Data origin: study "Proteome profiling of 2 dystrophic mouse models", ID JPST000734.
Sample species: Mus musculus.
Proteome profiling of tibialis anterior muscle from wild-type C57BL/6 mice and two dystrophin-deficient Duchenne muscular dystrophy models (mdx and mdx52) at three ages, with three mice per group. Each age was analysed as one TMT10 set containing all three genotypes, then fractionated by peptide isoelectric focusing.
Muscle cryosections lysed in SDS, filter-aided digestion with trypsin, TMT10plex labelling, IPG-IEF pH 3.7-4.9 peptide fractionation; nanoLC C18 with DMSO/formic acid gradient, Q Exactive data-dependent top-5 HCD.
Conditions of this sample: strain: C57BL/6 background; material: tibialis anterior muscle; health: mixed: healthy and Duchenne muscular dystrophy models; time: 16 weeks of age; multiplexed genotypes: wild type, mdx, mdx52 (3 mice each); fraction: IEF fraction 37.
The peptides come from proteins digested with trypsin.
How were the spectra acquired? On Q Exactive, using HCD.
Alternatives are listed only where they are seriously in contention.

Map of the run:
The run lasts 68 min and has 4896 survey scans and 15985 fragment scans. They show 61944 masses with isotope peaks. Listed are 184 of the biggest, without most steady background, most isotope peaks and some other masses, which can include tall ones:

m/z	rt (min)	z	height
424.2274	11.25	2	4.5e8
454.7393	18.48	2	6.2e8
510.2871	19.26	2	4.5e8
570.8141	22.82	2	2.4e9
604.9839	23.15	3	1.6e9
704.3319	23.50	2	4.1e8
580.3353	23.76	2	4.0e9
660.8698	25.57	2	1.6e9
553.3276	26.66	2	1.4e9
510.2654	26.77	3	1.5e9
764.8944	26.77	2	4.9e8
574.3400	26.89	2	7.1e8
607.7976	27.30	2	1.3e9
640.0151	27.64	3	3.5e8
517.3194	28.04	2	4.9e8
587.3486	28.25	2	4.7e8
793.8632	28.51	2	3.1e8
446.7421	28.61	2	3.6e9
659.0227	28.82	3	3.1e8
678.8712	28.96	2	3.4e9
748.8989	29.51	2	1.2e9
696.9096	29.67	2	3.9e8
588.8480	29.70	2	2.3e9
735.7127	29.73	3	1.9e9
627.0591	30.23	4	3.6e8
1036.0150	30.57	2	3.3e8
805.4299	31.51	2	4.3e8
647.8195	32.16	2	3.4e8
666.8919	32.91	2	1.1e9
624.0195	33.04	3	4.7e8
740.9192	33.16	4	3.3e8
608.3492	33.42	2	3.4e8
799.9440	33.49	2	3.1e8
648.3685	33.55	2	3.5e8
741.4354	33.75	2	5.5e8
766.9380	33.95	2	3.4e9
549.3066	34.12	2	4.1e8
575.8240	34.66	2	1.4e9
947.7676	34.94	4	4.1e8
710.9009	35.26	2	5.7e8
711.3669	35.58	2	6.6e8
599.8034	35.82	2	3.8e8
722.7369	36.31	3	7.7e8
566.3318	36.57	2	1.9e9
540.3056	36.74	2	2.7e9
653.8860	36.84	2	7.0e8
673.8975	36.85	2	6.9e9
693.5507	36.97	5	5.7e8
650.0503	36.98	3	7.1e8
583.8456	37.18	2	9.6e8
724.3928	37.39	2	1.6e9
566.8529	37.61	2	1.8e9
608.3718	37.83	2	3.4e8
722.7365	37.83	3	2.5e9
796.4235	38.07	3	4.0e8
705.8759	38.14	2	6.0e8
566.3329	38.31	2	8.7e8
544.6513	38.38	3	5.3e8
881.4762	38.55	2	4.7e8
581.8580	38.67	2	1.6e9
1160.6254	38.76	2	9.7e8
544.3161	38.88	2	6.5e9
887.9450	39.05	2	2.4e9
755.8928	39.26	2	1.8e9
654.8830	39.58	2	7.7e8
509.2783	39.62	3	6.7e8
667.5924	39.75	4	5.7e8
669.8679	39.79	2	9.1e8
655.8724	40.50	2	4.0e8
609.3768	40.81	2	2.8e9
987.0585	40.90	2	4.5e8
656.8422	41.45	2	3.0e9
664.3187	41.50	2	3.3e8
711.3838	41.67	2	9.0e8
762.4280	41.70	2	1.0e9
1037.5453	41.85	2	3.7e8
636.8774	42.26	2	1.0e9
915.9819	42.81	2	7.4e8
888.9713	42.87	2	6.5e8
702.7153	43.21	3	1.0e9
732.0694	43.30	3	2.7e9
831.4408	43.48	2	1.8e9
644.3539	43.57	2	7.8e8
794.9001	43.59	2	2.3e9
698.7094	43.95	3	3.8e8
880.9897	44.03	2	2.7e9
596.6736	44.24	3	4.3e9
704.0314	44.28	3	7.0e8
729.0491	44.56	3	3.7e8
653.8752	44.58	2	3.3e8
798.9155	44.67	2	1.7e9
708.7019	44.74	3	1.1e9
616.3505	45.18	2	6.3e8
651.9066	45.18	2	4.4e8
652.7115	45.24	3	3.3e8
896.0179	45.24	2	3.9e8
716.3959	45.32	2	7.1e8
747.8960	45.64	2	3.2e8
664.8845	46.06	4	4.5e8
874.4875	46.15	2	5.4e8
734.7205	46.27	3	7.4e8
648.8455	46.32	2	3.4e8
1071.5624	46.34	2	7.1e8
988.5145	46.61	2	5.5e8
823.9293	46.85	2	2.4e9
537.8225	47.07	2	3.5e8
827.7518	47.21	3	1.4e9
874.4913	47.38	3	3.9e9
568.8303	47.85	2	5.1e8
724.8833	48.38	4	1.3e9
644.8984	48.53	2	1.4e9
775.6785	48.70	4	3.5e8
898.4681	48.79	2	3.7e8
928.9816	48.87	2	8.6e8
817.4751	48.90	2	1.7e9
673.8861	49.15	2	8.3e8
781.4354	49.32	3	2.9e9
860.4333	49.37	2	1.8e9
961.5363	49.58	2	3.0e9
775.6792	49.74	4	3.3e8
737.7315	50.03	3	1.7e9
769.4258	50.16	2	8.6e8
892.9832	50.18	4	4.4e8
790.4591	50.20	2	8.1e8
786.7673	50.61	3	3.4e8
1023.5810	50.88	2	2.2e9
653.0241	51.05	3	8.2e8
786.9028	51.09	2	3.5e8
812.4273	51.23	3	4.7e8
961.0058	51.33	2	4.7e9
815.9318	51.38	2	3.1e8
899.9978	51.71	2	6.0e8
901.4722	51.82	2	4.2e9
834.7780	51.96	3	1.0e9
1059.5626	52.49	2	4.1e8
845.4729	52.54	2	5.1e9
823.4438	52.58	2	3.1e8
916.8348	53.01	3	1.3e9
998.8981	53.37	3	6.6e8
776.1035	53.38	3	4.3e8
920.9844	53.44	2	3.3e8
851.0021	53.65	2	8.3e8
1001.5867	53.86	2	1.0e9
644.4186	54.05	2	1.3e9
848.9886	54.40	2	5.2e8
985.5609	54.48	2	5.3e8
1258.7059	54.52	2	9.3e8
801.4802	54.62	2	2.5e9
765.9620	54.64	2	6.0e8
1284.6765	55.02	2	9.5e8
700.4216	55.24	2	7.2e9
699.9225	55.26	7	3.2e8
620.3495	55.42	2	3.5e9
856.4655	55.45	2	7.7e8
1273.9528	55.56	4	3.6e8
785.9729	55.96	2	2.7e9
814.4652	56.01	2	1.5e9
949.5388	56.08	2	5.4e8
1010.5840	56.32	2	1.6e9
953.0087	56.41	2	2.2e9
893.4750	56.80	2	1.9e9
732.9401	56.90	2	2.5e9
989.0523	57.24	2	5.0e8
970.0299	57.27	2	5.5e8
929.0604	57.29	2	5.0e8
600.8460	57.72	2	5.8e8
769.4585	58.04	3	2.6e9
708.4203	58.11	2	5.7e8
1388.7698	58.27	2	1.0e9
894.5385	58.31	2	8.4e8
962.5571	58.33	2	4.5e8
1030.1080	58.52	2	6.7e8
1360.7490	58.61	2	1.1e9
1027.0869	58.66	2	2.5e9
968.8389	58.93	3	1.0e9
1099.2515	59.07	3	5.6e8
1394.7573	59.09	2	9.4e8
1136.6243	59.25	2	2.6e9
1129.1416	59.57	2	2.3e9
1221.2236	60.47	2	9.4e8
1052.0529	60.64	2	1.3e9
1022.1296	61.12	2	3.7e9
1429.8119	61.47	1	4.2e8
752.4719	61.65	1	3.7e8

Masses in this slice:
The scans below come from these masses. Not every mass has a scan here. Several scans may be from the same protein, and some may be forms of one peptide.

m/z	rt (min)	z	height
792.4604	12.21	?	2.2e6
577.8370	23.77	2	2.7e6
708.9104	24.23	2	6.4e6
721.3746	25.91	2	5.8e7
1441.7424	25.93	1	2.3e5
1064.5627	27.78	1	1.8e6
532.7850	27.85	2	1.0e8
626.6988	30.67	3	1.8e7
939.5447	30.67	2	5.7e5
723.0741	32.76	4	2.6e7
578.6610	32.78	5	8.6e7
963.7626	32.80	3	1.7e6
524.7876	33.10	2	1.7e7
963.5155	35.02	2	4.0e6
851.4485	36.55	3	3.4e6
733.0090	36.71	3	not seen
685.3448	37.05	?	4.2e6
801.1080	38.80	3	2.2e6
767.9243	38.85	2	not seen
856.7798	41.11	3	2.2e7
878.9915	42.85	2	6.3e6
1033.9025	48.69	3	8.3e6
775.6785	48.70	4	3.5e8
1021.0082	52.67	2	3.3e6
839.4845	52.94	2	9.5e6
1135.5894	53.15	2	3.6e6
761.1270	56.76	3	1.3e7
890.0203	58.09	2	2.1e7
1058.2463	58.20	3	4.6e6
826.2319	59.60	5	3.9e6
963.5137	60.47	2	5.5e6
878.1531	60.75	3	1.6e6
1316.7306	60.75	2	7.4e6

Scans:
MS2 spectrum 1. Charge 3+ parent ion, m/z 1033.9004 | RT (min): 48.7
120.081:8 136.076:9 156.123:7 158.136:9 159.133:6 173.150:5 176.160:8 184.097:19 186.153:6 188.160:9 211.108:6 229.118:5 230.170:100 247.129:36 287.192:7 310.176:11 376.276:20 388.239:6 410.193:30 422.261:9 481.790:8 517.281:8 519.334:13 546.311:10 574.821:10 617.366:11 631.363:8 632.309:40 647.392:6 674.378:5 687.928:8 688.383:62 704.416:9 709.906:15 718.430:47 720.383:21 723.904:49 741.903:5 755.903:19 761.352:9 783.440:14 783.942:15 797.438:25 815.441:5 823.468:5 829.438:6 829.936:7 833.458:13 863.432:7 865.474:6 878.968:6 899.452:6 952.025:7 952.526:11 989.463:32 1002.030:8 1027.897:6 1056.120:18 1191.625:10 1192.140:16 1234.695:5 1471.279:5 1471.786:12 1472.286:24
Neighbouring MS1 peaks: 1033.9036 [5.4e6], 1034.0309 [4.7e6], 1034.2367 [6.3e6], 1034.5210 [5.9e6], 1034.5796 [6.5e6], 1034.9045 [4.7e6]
Proposed sequence: [TMT6plex]-GTEDELDK[TMT6plex]YSEALK[TMT6plex]DAQE[Methyl]K[TMT6plex] (90%)
From: Tropomyosin alpha-1 chain (Tpm1, P58771) (or a close relative)
Peak identities: 136.076 imm. Y; 230.170 tag ion; 287.192 b1; 376.276 y1; 388.239 b2; 517.281 b3; 519.334 y2; 632.309 b4; 647.392 y3; 687.928 y8++; 718.430 y4; 761.352 b5; 815.441 y5-H2O; 833.458 y5; 863.432 b11++; 989.463 b7; 1027.897 parent-H2O+++; 1056.120 y12++; 1234.695 y15++

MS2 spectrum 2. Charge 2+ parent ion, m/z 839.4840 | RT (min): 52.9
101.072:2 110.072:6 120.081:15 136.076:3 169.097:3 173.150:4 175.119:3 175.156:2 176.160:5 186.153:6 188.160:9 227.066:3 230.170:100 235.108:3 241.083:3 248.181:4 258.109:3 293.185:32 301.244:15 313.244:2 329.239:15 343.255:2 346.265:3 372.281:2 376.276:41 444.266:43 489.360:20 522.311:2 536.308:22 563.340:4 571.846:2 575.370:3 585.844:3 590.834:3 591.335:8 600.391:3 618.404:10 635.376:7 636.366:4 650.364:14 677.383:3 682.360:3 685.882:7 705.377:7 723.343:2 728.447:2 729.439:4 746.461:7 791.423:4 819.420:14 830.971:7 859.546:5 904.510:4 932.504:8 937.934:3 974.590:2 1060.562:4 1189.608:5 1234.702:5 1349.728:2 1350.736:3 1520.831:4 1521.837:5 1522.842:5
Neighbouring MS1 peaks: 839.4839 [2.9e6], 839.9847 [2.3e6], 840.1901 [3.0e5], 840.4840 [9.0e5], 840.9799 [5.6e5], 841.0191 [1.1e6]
Proposed sequence: [TMT6plex]-VDFNNLQELK[TMT6plex] (99%)
From: Protein arginine N-methyltransferase 9 (Prmt9, Q3U3W5)
Peak identities: 101.072 imm. Q; 120.081 imm. F; 230.170 tag ion; 258.109 int. QE; 301.244 a1; 329.239 b1; 376.276 y1; 444.266 b2; 489.360 y2; 563.340 a3; 591.335 b3; 600.391 y3-H2O; 618.404 y3; 677.383 a4; 705.377 b4; 728.447 y4-H2O; 729.439 y4-NH3; 746.461 y4; 791.423 a5; 819.420 b5; 830.971 parent-NH3++; 859.546 y5; 904.510 a6; 932.504 b6; 1060.562 b7; 1189.608 b8; 1234.702 y8; 1349.728 y9; 1350.736 y9 13C

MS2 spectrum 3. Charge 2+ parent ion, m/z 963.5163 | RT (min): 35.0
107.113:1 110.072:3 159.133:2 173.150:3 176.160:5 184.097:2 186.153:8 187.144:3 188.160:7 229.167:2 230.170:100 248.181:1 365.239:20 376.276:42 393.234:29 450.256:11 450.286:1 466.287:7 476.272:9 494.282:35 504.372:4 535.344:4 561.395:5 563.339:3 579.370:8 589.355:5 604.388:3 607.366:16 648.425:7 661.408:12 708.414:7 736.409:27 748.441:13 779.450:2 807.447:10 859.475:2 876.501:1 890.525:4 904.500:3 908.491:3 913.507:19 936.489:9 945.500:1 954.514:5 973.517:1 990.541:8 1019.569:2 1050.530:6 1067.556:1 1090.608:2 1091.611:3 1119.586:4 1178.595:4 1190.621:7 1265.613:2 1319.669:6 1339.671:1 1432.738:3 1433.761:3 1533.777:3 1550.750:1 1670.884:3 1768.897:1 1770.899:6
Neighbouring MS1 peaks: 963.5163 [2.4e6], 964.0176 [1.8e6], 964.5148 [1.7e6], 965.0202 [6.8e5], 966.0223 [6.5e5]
Proposed sequence: [TMT6plex]-YTIEAENQSGK[Succinyl]K[TMT6plex] (90%)
From: Titin (Ttn, A2ASS6)
Peak identities: 230.170 tag ion; 365.239 a1; 376.276 y1; 393.234 b1; 466.287 a2; 476.272 b2-H2O; 494.282 b2; 579.370 a3; 589.355 b3-H2O; 604.388 y2; 607.366 b3; 661.408 y3; 708.414 a4; 736.409 b4; 748.441 y4; 779.450 a5; 807.447 b5; 859.475 y5-NH3; 876.501 y5; 908.491 a6; 936.489 b6; 954.514 parent-H2O++; 973.517 y6-NH3; 990.541 y6; 1050.530 b7; 1119.586 y7; 1178.595 b8; 1190.621 y8; 1265.613 b9; 1319.669 y9; 1432.738 y10; 1550.750 b11

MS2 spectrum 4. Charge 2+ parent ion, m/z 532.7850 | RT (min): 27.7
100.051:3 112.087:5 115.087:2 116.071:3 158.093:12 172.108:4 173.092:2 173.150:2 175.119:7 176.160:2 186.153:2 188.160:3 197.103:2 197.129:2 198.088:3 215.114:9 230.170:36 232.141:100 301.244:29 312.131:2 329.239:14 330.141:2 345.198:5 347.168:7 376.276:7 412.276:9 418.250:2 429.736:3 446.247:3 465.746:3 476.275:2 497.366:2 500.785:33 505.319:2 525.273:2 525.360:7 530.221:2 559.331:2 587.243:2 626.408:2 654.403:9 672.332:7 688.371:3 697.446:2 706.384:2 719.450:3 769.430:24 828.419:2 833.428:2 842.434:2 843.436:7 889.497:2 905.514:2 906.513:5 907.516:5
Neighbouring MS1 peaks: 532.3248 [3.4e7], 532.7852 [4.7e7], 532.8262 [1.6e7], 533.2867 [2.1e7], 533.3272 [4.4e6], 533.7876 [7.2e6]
Proposed sequence: [TMT6plex]-VM[Oxidation]LEDGR (99%)
From: a variant or close relative of Polyadenylate-binding protein 1 (Pabpc1, P29341)
Peak identities: 112.087 imm. R-NH3; 158.093 y1-NH3; 175.119 y1; 215.114 y2-NH3; 230.170 tag ion; 232.141 y2; 301.244 a1; 329.239 b1; 330.141 y3-NH3; 347.168 y3; 412.276 b2-CH4SO; 476.275 b2; 500.785 parent-CH4SO++; 525.360 b3-CH4SO; 654.403 b4-CH4SO; 672.332 y6-CH4SO; 769.430 b5-CH4SO; 833.428 b5

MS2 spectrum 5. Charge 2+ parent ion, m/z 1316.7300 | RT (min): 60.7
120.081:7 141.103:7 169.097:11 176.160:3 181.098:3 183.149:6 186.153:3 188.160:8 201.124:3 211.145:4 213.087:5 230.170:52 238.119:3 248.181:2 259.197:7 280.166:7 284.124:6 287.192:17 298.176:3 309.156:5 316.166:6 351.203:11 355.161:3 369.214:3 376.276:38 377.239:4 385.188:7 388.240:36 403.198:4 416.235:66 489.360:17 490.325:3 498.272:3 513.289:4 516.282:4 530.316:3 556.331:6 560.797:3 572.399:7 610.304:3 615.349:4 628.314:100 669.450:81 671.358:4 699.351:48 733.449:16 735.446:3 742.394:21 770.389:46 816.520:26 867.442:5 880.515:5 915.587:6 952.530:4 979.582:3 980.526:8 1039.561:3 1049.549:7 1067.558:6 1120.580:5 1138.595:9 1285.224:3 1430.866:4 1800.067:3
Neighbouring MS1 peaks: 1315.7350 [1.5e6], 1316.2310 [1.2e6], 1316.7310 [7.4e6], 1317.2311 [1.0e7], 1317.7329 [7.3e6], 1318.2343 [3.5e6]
Proposed sequence: [TMT6plex]-GEPDAAPLSAPAFSLVFPM[Oxidation]LK[TMT6plex] (99%)
From: Stalled ribosome sensor GCN1 (Gcn1, E9PVA8)
Peak identities: 120.081 imm. F; 141.103 int. AP-CO; 169.097 int. AP; 183.149 int. PL-CO; 201.124 int. LS; 211.145 int. PL; 213.087 int. PD; 230.170 tag ion; 259.197 a1; 280.166 int. PLS-H2O; 284.124 int. PDA; 287.192 b1; 298.176 int. PLS; 316.166 int. PAF; 355.161 int. PDAA; 369.214 int. APLS; 376.276 y1; 388.240 a2; 403.198 int. PAFS; 416.235 b2; 489.360 y2; 513.289 b3; 516.282 int. PAFSL; 572.399 y3-CH4SO; 610.304 b4-H2O; 615.349 int. PAFSLV; 628.314 b4; 669.450 y4-CH4SO; 671.358 a5; 699.351 b5; 733.449 y4; 742.394 a6; 770.389 b6; 816.520 y5-CH4SO; 867.442 b7; 880.515 y5; 915.587 y6-CH4SO; 952.530 a8; 979.582 y6; 980.526 b8; 1039.561 a9; 1049.549 b9-H2O; 1067.558 b9; 1120.580 b10-H2O; 1138.595 b10; 1430.866 y11-CH4SO

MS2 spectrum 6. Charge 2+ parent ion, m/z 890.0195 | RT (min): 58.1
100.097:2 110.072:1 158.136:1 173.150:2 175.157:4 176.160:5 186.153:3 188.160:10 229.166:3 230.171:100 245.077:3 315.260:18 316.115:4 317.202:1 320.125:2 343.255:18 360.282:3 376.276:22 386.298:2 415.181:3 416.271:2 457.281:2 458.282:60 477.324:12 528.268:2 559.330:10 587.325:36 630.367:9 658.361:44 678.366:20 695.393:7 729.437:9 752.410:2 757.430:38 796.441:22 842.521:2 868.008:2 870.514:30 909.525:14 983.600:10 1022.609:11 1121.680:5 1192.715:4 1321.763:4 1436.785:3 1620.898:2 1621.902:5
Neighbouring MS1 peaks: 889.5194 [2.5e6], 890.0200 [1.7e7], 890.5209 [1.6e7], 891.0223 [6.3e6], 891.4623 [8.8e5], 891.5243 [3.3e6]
Proposed sequence: [TMT6plex]-IDEAVLITW[Dioxidation]TK[TMT6plex] (90%)
From: Hexokinase-1 (Hk1, P17710)
Peak identities: 230.171 tag ion; 245.077 int. DE; 315.260 a1; 316.115 int. DEA; 320.125 int. TW[Dioxidation]; 343.255 b1; 376.276 y1; 415.181 int. DEAV; 458.282 b2; 477.324 y2; 559.330 a3; 587.325 b3; 630.367 a4; 658.361 b4; 678.366 y3-NH3; 695.393 y3; 729.437 a5; 757.430 b5; 796.441 y4; 842.521 a6; 870.514 b6; 909.525 y5; 983.600 b7; 1022.609 y6; 1121.680 y7; 1192.715 y8; 1321.763 y9; 1436.785 y10

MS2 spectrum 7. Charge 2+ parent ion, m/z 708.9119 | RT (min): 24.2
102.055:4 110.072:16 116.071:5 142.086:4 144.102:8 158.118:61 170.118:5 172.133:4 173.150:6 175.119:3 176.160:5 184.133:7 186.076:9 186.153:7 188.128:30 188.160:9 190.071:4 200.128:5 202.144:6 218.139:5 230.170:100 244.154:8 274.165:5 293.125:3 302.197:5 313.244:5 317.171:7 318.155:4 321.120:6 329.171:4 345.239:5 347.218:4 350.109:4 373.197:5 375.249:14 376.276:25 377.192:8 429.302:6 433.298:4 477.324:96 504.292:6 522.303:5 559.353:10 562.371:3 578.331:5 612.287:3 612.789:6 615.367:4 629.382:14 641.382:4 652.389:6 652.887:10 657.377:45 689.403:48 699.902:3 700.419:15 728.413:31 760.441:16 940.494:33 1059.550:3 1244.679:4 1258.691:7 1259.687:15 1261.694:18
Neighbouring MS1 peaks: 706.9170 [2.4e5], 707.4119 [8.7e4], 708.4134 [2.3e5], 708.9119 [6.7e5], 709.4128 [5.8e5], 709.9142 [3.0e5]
Proposed sequence: [Acetyl]-AGEK[TMT6plex]APDTK[TMT6plex] (98%)
From: Large ribosomal subunit protein eL6 (Rpl6, P47911)
Peak identities: 102.055 imm. E; 230.170 tag ion; 376.276 y1; 477.324 y2; 559.353 y6++; 615.367 y7-NH3++; 629.382 a4; 641.382 int. K[TMT6plex]APD; 652.389 y8++; 657.377 b4; 689.403 y4; 699.902 parent-H2O++; 700.419 a5; 728.413 b5; 760.441 y5; 940.494 b7

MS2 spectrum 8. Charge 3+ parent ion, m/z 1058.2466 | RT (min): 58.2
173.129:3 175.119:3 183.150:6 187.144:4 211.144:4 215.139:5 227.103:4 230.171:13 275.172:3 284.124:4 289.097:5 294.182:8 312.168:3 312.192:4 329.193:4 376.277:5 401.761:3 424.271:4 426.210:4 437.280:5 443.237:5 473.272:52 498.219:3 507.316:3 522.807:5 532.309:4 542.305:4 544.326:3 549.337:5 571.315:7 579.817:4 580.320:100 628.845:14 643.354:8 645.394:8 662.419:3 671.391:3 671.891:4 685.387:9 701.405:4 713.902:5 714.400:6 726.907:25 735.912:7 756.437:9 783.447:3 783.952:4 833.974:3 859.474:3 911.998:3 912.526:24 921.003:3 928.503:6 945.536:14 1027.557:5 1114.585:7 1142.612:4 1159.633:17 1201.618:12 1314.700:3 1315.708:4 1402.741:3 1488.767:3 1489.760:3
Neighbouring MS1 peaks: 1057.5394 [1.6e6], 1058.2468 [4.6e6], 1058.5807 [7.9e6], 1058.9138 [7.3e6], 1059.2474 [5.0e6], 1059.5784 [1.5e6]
Proposed sequence: [TMT6plex]-YRIPADVDPLTITSSLSSDGVLTVNGPR (99%)
From: Alpha-crystallin B chain (Cryab, P23927)
Peak identities: 175.119 y1; 183.150 int. IP-CO; 187.144 int. LT-CO; 211.144 int. IP; 215.139 int. LT; 230.171 tag ion; 275.172 b2++; 284.124 int. PAD; 294.182 int. PLT-H2O; 312.168 y3-NH3; 312.192 int. PLT; 329.193 y3; 426.210 y4-NH3; 443.237 y4; 473.272 b6++; 498.219 int. PADVD; 522.807 b7++; 532.309 b2-NH3; 542.305 y5; 549.337 b2; 571.315 b8-H2O++; 580.320 b8++; 628.845 b9++; 643.354 y6; 645.394 b3-NH3; 662.419 b3; 685.387 b10++; 726.907 b11-H2O++; 735.912 b11++; 756.437 y7; 783.447 b12-H2O++; 783.952 b12-H2O++ 13C; 833.974 b13-H2O++; 912.526 y9; 921.003 b15-H2O++; 928.503 b6-NH3; 945.536 b6; 1027.557 y10; 1114.585 y11; 1142.612 b8-NH3; 1159.633 b8; 1201.618 y12; 1314.700 y13; 1315.708 y13 13C; 1488.767 y15; 1489.760 y15 13C

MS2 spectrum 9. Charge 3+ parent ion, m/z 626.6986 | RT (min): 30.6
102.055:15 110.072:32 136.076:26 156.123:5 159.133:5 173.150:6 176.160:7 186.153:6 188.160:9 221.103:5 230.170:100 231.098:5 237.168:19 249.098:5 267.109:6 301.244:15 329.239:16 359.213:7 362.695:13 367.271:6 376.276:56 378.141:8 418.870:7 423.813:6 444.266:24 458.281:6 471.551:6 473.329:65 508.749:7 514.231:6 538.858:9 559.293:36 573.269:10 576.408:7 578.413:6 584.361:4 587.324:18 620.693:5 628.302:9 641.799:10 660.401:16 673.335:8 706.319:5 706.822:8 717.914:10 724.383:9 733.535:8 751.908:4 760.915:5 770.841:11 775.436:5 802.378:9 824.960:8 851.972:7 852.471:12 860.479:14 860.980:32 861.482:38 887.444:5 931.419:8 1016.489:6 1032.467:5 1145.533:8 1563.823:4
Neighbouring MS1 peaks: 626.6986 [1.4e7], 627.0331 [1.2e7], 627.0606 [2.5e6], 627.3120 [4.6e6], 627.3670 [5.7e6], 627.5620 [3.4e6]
Proposed sequence: [TMT6plex]-VDDNEETIK[TMT6plex]K[TMT6plex] (99%)
From: Adenylate kinase isoenzyme 1 (Ak1, Q9R0Y5)
Peak identities: 102.055 imm. E; 230.170 tag ion; 301.244 a1; 329.239 b1; 367.271 y2++; 376.276 y1; 423.813 y3++; 444.266 b2; 538.858 y5++; 559.293 b3; 620.693 parent-H2O+++; 660.401 y7++; 673.335 b4; 717.914 y8++; 733.535 y2; 751.908 b9++; 802.378 b5; 931.419 b6; 1032.467 b7
Probable second peptide in the scan: [TMT6plex]-EVEHYEEHEEYVTEPK[TMT6plex], charge 4, m/z 627.06; its peaks: 458.281 b2; 473.329 y2; 587.324 b3; 724.383 b4; 887.444 b5; 1016.489 b6; 1145.533 b7

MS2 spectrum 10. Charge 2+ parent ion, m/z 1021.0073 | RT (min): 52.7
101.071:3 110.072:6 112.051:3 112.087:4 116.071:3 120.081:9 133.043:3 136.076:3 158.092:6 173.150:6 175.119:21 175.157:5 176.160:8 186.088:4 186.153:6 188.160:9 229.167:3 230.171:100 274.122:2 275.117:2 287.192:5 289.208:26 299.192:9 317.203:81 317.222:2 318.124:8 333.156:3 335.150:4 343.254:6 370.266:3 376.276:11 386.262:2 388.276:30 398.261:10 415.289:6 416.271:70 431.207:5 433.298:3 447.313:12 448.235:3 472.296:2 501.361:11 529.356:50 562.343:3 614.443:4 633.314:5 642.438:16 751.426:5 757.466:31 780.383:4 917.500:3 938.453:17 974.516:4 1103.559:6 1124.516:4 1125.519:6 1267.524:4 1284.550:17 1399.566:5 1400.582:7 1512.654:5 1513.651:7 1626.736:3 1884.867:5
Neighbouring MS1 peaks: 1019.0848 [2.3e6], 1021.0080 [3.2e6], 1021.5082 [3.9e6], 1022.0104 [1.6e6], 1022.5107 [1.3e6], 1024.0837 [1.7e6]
Proposed sequence: [TMT6plex]-SVLLDC[Carbamidomethyl]GEGTFGQLC[Carbamidomethyl]R (99%)
From: Zinc phosphodiesterase ELAC protein 2 (Elac2, Q80Y81)
Peak identities: 101.071 imm. Q; 112.087 imm. R-NH3; 120.081 imm. F; 133.043 imm. C(cam); 158.092 y1-NH3; 175.119 y1; 186.088 int. GQ; 230.171 tag ion; 274.122 int. LC[Carbamidomethyl]; 289.208 a1; 317.203 b1; 318.124 y2-NH3; 333.156 int. FGQ; 335.150 y2; 388.276 a2; 398.261 b2-H2O; 416.271 b2; 431.207 y3-NH3; 448.235 y3; 501.361 a3; 529.356 b3; 614.443 a4; 633.314 y5; 642.438 b4; 757.466 b5; 780.383 y6; 917.500 b6; 938.453 y8; 974.516 b7; 1103.559 b8; 1124.516 y10; 1267.524 y11-NH3; 1284.550 y11; 1399.566 y12; 1512.654 y13; 1513.651 y13 13C

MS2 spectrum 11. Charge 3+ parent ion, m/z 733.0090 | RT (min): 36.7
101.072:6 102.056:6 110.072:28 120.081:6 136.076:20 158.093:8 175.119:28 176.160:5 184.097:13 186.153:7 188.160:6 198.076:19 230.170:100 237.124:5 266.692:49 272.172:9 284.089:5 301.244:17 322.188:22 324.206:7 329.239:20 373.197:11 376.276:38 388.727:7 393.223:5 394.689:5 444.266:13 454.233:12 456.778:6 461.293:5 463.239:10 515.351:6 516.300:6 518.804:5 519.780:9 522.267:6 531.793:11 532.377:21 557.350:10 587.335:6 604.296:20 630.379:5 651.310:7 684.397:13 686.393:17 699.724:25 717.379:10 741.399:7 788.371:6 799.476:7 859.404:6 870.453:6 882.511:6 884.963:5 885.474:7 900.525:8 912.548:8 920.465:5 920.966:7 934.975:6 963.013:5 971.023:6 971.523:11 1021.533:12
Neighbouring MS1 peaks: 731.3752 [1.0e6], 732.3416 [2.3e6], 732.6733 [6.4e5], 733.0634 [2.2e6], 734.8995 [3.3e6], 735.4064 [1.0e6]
Proposed sequence: [TMT6plex]-VDC[Carbamidomethyl]LTEQC[Carbamidomethyl]TAHEEFAR selected as M+2 (98%)
From: Coiled-coil domain-containing protein 141 (Ccdc141, E9Q8Q6)
Peak identities: 101.072 imm. Q; 102.056 imm. E; 110.072 imm. H; 120.081 imm. F; 158.093 y1-NH3; 175.119 y1; 230.170 tag ion; 301.244 a1; 329.239 b1; 393.223 y3; 394.689 y6++; 444.266 b2; 522.267 y4; 604.296 b3; 651.310 y5; 717.379 b4; 788.371 y6; 859.404 y7

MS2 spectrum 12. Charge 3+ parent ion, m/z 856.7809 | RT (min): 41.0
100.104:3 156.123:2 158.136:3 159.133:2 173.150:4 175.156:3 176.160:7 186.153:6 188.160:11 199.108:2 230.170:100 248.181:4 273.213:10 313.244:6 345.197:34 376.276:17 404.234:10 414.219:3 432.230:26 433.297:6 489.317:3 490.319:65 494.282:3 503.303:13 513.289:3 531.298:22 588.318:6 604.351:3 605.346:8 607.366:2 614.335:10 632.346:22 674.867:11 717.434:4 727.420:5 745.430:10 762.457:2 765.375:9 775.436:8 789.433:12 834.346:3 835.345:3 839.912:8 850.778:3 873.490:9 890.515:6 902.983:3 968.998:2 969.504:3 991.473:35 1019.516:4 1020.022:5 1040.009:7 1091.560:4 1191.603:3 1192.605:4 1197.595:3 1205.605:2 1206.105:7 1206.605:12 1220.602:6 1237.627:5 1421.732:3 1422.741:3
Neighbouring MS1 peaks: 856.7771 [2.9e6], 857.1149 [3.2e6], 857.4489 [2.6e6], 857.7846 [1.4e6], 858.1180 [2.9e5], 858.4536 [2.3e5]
Proposed sequence: [TMT6plex]-DSVTLQW[Dioxidation]EK[TMT6plex]PEC[Carbamidomethyl]DGGK[TMT6plex] (90%)
From: Titin (Ttn, A2ASS6)
Peak identities: 230.170 tag ion; 345.197 b1; 376.276 y1; 404.234 a2; 414.219 b2-H2O; 432.230 b2; 433.297 y2; 490.319 y3; 503.303 a3; 513.289 b3-H2O; 531.298 b3; 588.318 y4-NH3; 604.351 a4; 605.346 y4; 614.335 b4-H2O; 632.346 b4; 674.867 y8++; 717.434 a5; 727.420 b5-H2O; 745.430 b5; 765.375 y5; 789.433 b9++; 839.912 y10-NH3++; 850.778 parent-H2O+++; 873.490 b6; 968.998 y12++; 969.504 y12++ 13C; 991.473 y7; 1019.516 y13++; 1020.022 y13++ 13C; 1040.009 b13++; 1091.560 b7; 1192.605 a8; 1220.602 b8

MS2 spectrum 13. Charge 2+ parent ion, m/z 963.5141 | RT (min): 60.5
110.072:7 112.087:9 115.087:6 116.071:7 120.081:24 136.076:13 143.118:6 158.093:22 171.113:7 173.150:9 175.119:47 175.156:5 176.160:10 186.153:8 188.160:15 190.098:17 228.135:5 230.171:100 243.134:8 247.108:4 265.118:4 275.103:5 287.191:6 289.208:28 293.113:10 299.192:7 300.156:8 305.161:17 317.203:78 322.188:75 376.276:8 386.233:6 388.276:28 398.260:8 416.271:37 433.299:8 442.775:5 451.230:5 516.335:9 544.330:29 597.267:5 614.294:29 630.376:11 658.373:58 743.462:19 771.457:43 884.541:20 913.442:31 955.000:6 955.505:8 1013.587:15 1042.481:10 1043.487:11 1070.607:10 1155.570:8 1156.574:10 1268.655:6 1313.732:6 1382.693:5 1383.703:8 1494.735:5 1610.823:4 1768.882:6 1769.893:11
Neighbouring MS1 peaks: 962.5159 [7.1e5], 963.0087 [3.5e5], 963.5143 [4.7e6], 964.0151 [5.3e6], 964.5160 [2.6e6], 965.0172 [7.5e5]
Proposed sequence: [TMT6plex]-SVQNLIEGLEYEFR (99%)
From: Titin (Ttn, A2ASS6)
Peak identities: 112.087 imm. R-NH3; 120.081 imm. F; 136.076 imm. Y; 143.118 int. GL-CO; 158.093 y1-NH3; 171.113 int. GL; 175.119 y1; 228.135 int. VQ; 230.171 tag ion; 243.134 int. IE; 265.118 int. EY-CO; 275.103 int. EY-H2O; 289.208 a1; 293.113 int. EY; 300.156 int. IEG; 305.161 y2-NH3; 317.203 b1; 322.188 y2; 388.276 a2; 398.260 b2-H2O; 416.271 b2; 451.230 y3; 516.335 a3; 544.330 b3; 597.267 y4-NH3; 614.294 y4; 630.376 a4; 658.373 b4; 743.462 a5; 771.457 b5; 884.541 b6; 913.442 y7; 955.000 parent-NH3++; 955.505 parent-NH3++ 13C; 1013.587 b7; 1042.481 y8; 1043.487 y8 13C; 1070.607 b8; 1155.570 y9; 1156.574 y9 13C; 1268.655 y10; 1382.693 y11

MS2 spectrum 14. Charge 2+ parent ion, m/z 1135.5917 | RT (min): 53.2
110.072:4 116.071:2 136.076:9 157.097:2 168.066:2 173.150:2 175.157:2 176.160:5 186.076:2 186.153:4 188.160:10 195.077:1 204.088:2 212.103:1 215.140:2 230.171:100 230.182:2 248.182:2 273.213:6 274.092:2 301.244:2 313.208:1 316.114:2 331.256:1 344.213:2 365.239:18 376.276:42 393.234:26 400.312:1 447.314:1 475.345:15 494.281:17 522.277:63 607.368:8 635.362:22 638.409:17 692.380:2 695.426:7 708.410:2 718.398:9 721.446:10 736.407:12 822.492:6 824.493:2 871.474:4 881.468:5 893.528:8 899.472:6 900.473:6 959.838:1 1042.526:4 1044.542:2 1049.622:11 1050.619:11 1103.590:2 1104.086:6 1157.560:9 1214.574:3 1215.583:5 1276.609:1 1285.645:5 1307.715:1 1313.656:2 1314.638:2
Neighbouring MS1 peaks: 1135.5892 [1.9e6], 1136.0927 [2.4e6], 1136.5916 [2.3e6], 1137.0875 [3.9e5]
Proposed sequence: [TMT6plex]-YEITYE[Methyl]DGVATM[Oxidation]YVK[TMT6plex] (90%)
From: Titin (Ttn, A2ASS6)
Peak identities: 136.076 imm. Y; 157.097 int. GV; 215.140 int. IT; 230.171 tag ion; 316.114 int. E[Methyl]DG; 365.239 a1; 376.276 y1; 393.234 b1; 475.345 y2; 494.281 a2; 522.277 b2; 607.368 a3; 635.362 b3; 638.409 y3; 708.410 a4; 718.398 b4-H2O; 721.446 y4-CH4SO; 736.407 b4; 822.492 y5-CH4SO; 871.474 a5; 881.468 b5-H2O; 893.528 y6-CH4SO; 899.472 b5; 900.473 b5 13C; 1042.526 b6; 1049.622 y8-CH4SO; 1050.619 y8-CH4SO 13C; 1103.590 parent-CH4SO++; 1104.086 parent-CH4SO++ 13C; 1157.560 b7; 1214.574 b8; 1285.645 a9; 1313.656 b9

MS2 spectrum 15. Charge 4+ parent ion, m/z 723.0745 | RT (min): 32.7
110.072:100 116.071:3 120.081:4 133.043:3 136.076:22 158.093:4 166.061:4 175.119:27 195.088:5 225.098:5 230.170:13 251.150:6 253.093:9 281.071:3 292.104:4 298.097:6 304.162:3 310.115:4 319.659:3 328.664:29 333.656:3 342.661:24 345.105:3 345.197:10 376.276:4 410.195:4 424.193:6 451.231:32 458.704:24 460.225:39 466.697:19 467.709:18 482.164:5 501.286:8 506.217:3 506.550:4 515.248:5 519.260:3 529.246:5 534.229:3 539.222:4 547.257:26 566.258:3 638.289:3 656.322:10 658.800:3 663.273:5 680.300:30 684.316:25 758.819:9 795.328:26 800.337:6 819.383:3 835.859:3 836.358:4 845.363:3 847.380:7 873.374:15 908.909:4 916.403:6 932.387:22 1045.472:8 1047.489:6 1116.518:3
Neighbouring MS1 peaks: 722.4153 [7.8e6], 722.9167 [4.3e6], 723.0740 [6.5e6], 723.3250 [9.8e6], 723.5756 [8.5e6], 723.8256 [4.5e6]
Proposed sequence: [TMT6plex]-DDSHYSLC[Carbamidomethyl]HGDTAGVIHDNDFER (99%)
From: Protein phosphatase 1 regulatory subunit 3A (Ppp1r3a, Q99MR9)
Peak identities: 110.072 imm. H; 120.081 imm. F; 133.043 imm. C(cam); 136.076 imm. Y; 158.093 y1-NH3; 175.119 y1; 195.088 int. HG; 225.098 int. SH; 230.170 tag ion; 251.150 int. IH; 253.093 int. HD; 298.097 int. C[Carbamidomethyl]H; 304.162 y2; 310.115 int. HGD; 333.656 b4-H2O++; 342.661 b4++; 345.105 int. DND; 345.197 b1; 424.193 b5++; 451.231 y3; 458.704 b6-H2O++; 460.225 b2; 466.697 y7++; 467.709 b6++; 482.164 int. HDND; 506.217 b11+++; 506.550 b11+++ 13C; 515.248 b7-H2O++; 519.260 a3; 529.246 b3-H2O; 547.257 b3; 566.258 y4; 656.322 a4; 663.273 y5-NH3; 680.300 y5; 684.316 b4; 758.819 b11++; 795.328 y6; 800.337 b12-H2O++; 819.383 a5; 835.859 b13-H2O++; 836.358 b13-H2O++ 13C; 847.380 b5; 873.374 b14++; 916.403 b6-H2O; 932.387 y7; 1045.472 y8; 1047.489 b7

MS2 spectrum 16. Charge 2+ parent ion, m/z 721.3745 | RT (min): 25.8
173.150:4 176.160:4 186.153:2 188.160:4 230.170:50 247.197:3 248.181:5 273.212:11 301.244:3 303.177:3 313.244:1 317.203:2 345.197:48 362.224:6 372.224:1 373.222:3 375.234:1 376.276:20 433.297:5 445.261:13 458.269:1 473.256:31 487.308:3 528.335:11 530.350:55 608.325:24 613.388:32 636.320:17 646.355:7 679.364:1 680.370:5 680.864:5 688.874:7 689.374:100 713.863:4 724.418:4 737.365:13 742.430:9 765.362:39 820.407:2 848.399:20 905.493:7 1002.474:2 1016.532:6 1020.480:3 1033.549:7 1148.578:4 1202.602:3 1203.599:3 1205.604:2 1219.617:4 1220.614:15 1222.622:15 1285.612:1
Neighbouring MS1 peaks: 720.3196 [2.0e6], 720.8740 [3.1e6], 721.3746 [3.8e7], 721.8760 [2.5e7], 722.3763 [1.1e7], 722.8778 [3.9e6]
Proposed sequence: [TMT6plex]-DQYEM[Oxidation]PGK[TMT6plex] (99%)
From: Titin (Ttn, A2ASS6)
Peak identities: 230.170 tag ion; 317.203 a1; 345.197 b1; 376.276 y1; 433.297 y2; 445.261 a2; 473.256 b2; 530.350 y3; 608.325 a3; 613.388 y4-CH4SO; 636.320 b3; 689.374 parent-CH4SO++; 737.365 a4; 742.430 y5-CH4SO; 765.362 b4; 848.399 b5-CH4SO; 905.493 y6-CH4SO; 1002.474 b7-CH4SO; 1033.549 y7-CH4SO

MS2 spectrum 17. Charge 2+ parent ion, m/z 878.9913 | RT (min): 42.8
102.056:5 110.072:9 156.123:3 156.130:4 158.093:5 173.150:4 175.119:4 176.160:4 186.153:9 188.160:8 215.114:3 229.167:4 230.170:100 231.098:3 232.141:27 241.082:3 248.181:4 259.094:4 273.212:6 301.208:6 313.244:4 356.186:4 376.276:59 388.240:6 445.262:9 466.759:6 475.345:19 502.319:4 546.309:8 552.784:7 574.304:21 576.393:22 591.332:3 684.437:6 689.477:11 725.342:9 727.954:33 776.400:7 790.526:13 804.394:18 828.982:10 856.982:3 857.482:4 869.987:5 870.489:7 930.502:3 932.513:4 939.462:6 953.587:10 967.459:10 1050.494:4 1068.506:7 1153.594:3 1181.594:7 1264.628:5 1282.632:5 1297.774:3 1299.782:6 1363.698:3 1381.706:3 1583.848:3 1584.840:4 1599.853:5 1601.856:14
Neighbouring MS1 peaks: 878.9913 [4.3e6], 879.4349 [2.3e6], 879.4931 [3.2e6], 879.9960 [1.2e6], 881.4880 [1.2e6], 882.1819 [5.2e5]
Proposed sequence: [TMT6plex]-SDSGK[Succinyl]YTLTVK[TMT6plex] (90%)
From: Titin (Ttn, A2ASS6)
Peak identities: 230.170 tag ion; 376.276 y1; 475.345 y2; 576.393 y3; 689.477 y4; 776.400 a5; 790.526 y5; 804.394 b5; 869.987 parent-H2O++; 870.489 parent-H2O++ 13C; 939.462 a6; 953.587 y6; 967.459 b6; 1050.494 b7-H2O; 1068.506 b7; 1153.594 a8; 1181.594 b8; 1264.628 b9-H2O; 1282.632 b9; 1363.698 b10-H2O; 1381.706 b10

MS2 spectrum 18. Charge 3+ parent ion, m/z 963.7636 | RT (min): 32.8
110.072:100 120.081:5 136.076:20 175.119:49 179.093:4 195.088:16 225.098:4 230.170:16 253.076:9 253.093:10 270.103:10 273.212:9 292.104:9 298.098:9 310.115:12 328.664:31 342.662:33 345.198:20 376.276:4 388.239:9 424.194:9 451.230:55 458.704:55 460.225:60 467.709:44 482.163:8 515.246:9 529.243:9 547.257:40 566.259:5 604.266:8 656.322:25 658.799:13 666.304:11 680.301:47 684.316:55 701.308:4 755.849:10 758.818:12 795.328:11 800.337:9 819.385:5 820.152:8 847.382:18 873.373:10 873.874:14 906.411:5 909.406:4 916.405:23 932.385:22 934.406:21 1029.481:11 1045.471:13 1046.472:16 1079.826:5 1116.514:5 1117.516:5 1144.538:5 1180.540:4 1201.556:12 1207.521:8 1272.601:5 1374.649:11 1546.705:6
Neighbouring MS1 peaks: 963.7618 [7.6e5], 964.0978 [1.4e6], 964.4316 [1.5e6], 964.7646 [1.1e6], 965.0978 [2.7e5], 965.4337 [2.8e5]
Same neutral mass as scan 15, at another charge and at about the same time. Shared peaks include that scan's b14++, y1, y3, y4, y5, y6, y7 and y8.
Proposed sequence: [TMT6plex]-DDSHYSLC[Carbamidomethyl]HGDTAGVIHDNDFER (99%)
From: Protein phosphatase 1 regulatory subunit 3A (Ppp1r3a, Q99MR9)
Peak identities: 110.072 imm. H; 120.081 imm. F; 136.076 imm. Y; 175.119 y1; 195.088 int. HG; 225.098 int. SH; 230.170 tag ion; 253.093 int. HD; 270.103 int. C[Carbamidomethyl]H-CO; 298.098 int. C[Carbamidomethyl]H; 310.115 int. HGD; 342.662 b4++; 345.198 b1; 424.194 b5++; 451.230 y3; 458.704 b6-H2O++; 460.225 b2; 467.709 b6++; 482.163 int. HDND; 515.246 b7-H2O++; 529.243 b3-H2O; 547.257 b3; 566.259 y4; 604.266 b8++; 656.322 a4; 666.304 b4-H2O; 680.301 y5; 684.316 b4; 701.308 b10++; 758.818 b11++; 795.328 y6; 800.337 b12-H2O++; 819.385 a5; 847.382 b5; 873.373 b14++; 873.874 b14++ 13C; 906.411 a6; 916.405 b6-H2O; 932.385 y7; 934.406 b6; 1029.481 b7-H2O; 1045.471 y8; 1046.472 y8 13C; 1144.538 y9; 1201.556 y10; 1207.521 b8; 1272.601 y11

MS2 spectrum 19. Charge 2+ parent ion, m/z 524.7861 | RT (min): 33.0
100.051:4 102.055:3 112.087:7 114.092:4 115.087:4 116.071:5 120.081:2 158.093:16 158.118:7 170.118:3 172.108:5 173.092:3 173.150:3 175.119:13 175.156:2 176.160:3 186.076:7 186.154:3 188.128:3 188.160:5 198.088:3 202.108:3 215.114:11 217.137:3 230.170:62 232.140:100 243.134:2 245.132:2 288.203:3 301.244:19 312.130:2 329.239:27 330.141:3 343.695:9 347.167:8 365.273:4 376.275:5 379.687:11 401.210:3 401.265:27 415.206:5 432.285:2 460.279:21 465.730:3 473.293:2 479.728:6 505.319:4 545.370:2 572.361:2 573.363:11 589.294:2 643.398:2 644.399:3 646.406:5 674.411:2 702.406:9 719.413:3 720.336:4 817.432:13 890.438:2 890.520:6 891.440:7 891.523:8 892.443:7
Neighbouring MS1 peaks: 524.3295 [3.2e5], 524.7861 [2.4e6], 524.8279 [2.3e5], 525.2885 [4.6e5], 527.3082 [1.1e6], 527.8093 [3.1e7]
Against scan 4, the neutral mass is about 16.00 Da lighter. Shared peaks include scan 4's b1, y1, y2 and y3. Shifted by that mass: scan 4's b2 to 460.279, b5 to 817.432.
Proposed sequence: [TMT6plex]-VMLEDGR (99%)
From: a variant or close relative of Polyadenylate-binding protein 1 (Pabpc1, P29341)
Peak identities: 102.055 imm. E; 112.087 imm. R-NH3; 158.093 y1-NH3; 175.119 y1; 215.114 y2-NH3; 217.137 int. ML-CO; 230.170 tag ion; 232.140 y2; 243.134 int. LE; 245.132 int. ML; 301.244 a1; 329.239 b1; 330.141 y3-NH3; 347.167 y3; 432.285 a2; 460.279 b2; 545.370 a3; 573.363 b3; 589.294 y5; 674.411 a4; 702.406 b4; 720.336 y6; 817.432 b5

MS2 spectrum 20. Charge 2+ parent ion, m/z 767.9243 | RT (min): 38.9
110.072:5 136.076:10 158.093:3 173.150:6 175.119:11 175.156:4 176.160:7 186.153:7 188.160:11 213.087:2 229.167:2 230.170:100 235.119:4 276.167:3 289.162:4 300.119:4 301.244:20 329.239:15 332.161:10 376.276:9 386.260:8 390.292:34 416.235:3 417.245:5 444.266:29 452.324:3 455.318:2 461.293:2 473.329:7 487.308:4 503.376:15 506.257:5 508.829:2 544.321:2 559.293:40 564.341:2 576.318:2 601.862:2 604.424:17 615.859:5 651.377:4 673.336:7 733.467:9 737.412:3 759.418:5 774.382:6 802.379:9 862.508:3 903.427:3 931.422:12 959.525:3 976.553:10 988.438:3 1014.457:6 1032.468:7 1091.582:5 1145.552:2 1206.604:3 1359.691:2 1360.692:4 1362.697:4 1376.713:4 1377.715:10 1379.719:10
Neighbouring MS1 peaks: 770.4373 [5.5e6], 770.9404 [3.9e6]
Proposed sequence: unidentified

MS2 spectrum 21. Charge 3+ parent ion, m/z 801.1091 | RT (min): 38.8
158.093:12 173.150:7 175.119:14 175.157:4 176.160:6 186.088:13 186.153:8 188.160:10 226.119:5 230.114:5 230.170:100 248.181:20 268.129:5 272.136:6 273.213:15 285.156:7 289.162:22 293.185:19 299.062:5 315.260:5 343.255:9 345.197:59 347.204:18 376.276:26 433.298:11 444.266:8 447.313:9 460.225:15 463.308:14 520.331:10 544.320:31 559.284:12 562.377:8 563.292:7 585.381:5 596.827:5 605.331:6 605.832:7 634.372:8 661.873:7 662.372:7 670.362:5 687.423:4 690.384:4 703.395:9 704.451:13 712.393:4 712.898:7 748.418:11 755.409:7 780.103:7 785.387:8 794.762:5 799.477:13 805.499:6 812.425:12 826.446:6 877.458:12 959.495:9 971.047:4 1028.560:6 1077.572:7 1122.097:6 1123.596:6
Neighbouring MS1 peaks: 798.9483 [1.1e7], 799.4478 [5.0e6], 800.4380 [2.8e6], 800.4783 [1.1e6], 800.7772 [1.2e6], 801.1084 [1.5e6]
Proposed sequence: [TMT6plex]-N[Deamidated]DAGK[TMT6plex]YTLTVENNSGK[TMT6plex] selected as M+2 (85%) / none of these (15%)
From: Titin (Ttn, A2ASS6)
Peak identities: 230.170 tag ion; 345.197 b1; 376.276 y1; 433.298 y2; 460.225 b2; 520.331 y3; 605.331 b7++; 605.832 b7++ 13C; 634.372 y4; 661.873 b8++; 662.372 b8++ 13C; 703.395 b9-H2O++; 712.393 b9++; 712.898 b9++ 13C; 748.418 y5; 794.762 parent-NH3+++; 826.446 b11++; 877.458 y6; 959.495 y7-NH3; 1077.572 y8

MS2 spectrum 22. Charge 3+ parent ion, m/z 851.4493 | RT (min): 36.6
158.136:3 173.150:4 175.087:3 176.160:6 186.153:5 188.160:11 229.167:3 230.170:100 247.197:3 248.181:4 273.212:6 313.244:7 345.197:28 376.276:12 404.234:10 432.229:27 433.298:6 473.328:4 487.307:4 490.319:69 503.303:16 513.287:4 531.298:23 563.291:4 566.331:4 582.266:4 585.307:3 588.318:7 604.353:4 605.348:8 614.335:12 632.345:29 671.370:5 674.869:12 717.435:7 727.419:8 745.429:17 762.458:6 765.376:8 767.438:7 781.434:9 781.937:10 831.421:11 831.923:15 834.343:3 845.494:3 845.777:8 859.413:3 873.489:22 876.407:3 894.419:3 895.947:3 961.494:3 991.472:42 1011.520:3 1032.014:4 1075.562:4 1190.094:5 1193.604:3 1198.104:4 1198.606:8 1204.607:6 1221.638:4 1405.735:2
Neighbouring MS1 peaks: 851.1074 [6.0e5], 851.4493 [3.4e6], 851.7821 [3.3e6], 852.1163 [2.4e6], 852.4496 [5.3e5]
Relative to scan 12, the neutral mass is about 15.99 Da lighter. Shared peaks include that scan's b6, y1, y2, y3, y4, y5, y7 and y8++. Moved by the same mass, divided by the ion's charge: that scan's b7 to 1075.562, b8 to 1204.607, b9++ to 781.434, b13++ to 1032.014, y13++ to 1011.520.
Proposed sequence: [TMT6plex]-DSVTLQW[Oxidation]EK[TMT6plex]PEC[Carbamidomethyl]DGGK[TMT6plex] (90%)
From: Titin (Ttn, A2ASS6)
Peak identities: 230.170 tag ion; 345.197 b1; 376.276 y1; 404.234 a2; 432.229 b2; 433.298 y2; 487.307 int. EK[TMT6plex]; 490.319 y3; 503.303 a3; 513.287 b3-H2O; 531.298 b3; 588.318 y4-NH3; 604.353 a4; 605.348 y4; 614.335 b4-H2O; 632.345 b4; 674.869 y8++; 717.435 a5; 727.419 b5-H2O; 745.429 b5; 765.376 y5; 781.434 b9++; 781.937 b9++ 13C; 831.421 y10-H2O++; 831.923 y10-H2O++ 13C; 845.494 a6; 845.777 parent-NH3+++; 873.489 b6; 876.407 y6-H2O; 894.419 y6; 895.947 y11-NH3++; 991.472 y7; 1011.520 y13++; 1032.014 b13++; 1075.562 b7; 1204.607 b8

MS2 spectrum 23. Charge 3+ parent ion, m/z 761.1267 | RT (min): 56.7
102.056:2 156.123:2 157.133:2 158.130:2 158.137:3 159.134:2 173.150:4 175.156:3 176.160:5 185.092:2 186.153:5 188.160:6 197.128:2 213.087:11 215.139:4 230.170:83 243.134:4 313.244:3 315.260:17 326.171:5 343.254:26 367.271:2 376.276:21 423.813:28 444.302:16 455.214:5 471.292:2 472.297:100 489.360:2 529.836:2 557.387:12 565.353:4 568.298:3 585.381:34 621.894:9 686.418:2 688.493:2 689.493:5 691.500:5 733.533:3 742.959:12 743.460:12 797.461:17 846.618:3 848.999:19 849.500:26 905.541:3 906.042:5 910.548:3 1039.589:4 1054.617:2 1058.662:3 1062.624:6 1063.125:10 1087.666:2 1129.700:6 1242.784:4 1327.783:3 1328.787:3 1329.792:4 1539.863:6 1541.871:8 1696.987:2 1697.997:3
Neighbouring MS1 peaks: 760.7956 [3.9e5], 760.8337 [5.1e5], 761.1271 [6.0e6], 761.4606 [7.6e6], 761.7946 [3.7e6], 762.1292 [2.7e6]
Proposed sequence: [TMT6plex]-LEIPDLELAD[Dehydrated]DLK[TMT6plex]K[TMT6plex] (45%) / [TMT6plex]-LEIPDLELADD[Dehydrated]LK[TMT6plex]K[TMT6plex] (45%)
Localization is not certain.
From: Titin (Ttn, A2ASS6)
Peak identities for the leading candidate: 102.056 imm. E; 185.092 int. PD-CO; 213.087 int. PD; 215.139 int. EI-CO; 230.170 tag ion; 243.134 int. EI; 315.260 a1; 326.171 int. IPD; 343.254 b1; 367.271 y2++; 376.276 y1; 423.813 y3++; 444.302 a2; 455.214 int. EIPD; 472.297 b2; 529.836 y5++; 557.387 a3; 565.353 y6++; 568.298 int. PDLEL; 585.381 b3; 621.894 y7++; 686.418 y8++; 733.533 y2; 742.959 y9++; 743.460 y9++ 13C; 797.461 b5; 846.618 y3; 848.999 y11++; 849.500 y11++ 13C; 905.541 y12++; 906.042 y12++ 13C; 910.548 b6; 1039.589 b7; 1058.662 y5; 1129.700 y6; 1242.784 y7; 1696.987 y11; 1697.997 y11 13C

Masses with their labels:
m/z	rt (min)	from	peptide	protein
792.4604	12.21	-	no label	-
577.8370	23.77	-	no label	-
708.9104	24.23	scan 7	[Acetyl]-AGEK[TMT6plex]APDTK[TMT6plex]	Rpl6
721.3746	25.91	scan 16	[TMT6plex]-DQYEM[Oxidation]PGK[TMT6plex]	Ttn
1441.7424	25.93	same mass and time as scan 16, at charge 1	[TMT6plex]-DQYEM[Oxidation]PGK[TMT6plex]	Ttn
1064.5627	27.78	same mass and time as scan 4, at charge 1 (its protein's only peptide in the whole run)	[TMT6plex]-VM[Oxidation]LEDGR	a variant or close relative of Pabpc1 (rests on one peptide)
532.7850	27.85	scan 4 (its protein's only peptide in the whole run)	[TMT6plex]-VM[Oxidation]LEDGR	a variant or close relative of Pabpc1 (rests on one peptide)
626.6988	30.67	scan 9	[TMT6plex]-VDDNEETIK[TMT6plex]K[TMT6plex]	Ak1
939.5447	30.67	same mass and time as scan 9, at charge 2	[TMT6plex]-VDDNEETIK[TMT6plex]K[TMT6plex]	Ak1
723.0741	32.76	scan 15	[TMT6plex]-DDSHYSLC[Carbamidomethyl]HGDTAGVIHDNDFER	Ppp1r3a
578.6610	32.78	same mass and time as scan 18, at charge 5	[TMT6plex]-DDSHYSLC[Carbamidomethyl]HGDTAGVIHDNDFER	Ppp1r3a
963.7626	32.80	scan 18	[TMT6plex]-DDSHYSLC[Carbamidomethyl]HGDTAGVIHDNDFER	Ppp1r3a
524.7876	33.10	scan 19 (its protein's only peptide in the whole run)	[TMT6plex]-VMLEDGR	a variant or close relative of Pabpc1 (rests on one peptide)
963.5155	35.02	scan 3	[TMT6plex]-YTIEAENQSGK[Succinyl]K[TMT6plex]	Ttn
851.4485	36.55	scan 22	[TMT6plex]-DSVTLQW[Oxidation]EK[TMT6plex]PEC[Carbamidomethyl]DGGK[TMT6plex]	Ttn
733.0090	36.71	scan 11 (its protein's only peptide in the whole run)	[TMT6plex]-VDC[Carbamidomethyl]LTEQC[Carbamidomethyl]TAHEEFAR selected as M+2	Ccdc141 (rests on one peptide)
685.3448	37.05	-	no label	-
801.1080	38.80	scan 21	[TMT6plex]-N[Deamidated]DAGK[TMT6plex]YTLTVENNSGK[TMT6plex] selected as M+2	Ttn
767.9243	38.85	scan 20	no label	-
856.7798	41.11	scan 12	[TMT6plex]-DSVTLQW[Dioxidation]EK[TMT6plex]PEC[Carbamidomethyl]DGGK[TMT6plex]	Ttn
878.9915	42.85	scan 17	[TMT6plex]-SDSGK[Succinyl]YTLTVK[TMT6plex]	Ttn
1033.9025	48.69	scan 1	[TMT6plex]-GTEDELDK[TMT6plex]YSEALK[TMT6plex]DAQE[Methyl]K[TMT6plex]	Tpm1 (or a close relative)
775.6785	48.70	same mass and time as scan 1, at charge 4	[TMT6plex]-GTEDELDK[TMT6plex]YSEALK[TMT6plex]DAQE[Methyl]K[TMT6plex]	Tpm1 (or a close relative)
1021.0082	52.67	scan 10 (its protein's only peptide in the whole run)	[TMT6plex]-SVLLDC[Carbamidomethyl]GEGTFGQLC[Carbamidomethyl]R	Elac2 (rests on one peptide)
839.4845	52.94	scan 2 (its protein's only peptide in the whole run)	[TMT6plex]-VDFNNLQELK[TMT6plex]	Prmt9 (rests on one peptide)
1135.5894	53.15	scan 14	[TMT6plex]-YEITYE[Methyl]DGVATM[Oxidation]YVK[TMT6plex]	Ttn
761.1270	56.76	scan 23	[TMT6plex]-LEIPDLELAD[Dehydrated]DLK[TMT6plex]K[TMT6plex] (site uncertain)	Ttn
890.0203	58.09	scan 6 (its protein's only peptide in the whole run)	[TMT6plex]-IDEAVLITW[Dioxidation]TK[TMT6plex]	Hk1 (rests on one peptide)
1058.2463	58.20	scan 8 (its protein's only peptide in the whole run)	[TMT6plex]-YRIPADVDPLTITSSLSSDGVLTVNGPR	Cryab (rests on one peptide)
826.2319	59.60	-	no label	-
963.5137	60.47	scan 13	[TMT6plex]-SVQNLIEGLEYEFR	Ttn
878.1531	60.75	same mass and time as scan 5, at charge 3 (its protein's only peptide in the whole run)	[TMT6plex]-GEPDAAPLSAPAFSLVFPM[Oxidation]LK[TMT6plex]	Gcn1 (rests on one peptide)
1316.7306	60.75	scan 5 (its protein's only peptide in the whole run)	[TMT6plex]-GEPDAAPLSAPAFSLVFPM[Oxidation]LK[TMT6plex]	Gcn1 (rests on one peptide)

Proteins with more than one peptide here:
- Scans 3, 12, 13, 14, 16, 17, 21, 22 and 23: 8 peptides of Titin (Ttn, A2ASS6). These scans cover residues 30210-30225, 30902-30912, 31230-31243, 31304-31315, 32234-32249, 32674-32687, 33404-33418 and 33796-33803 of its 35213 residues.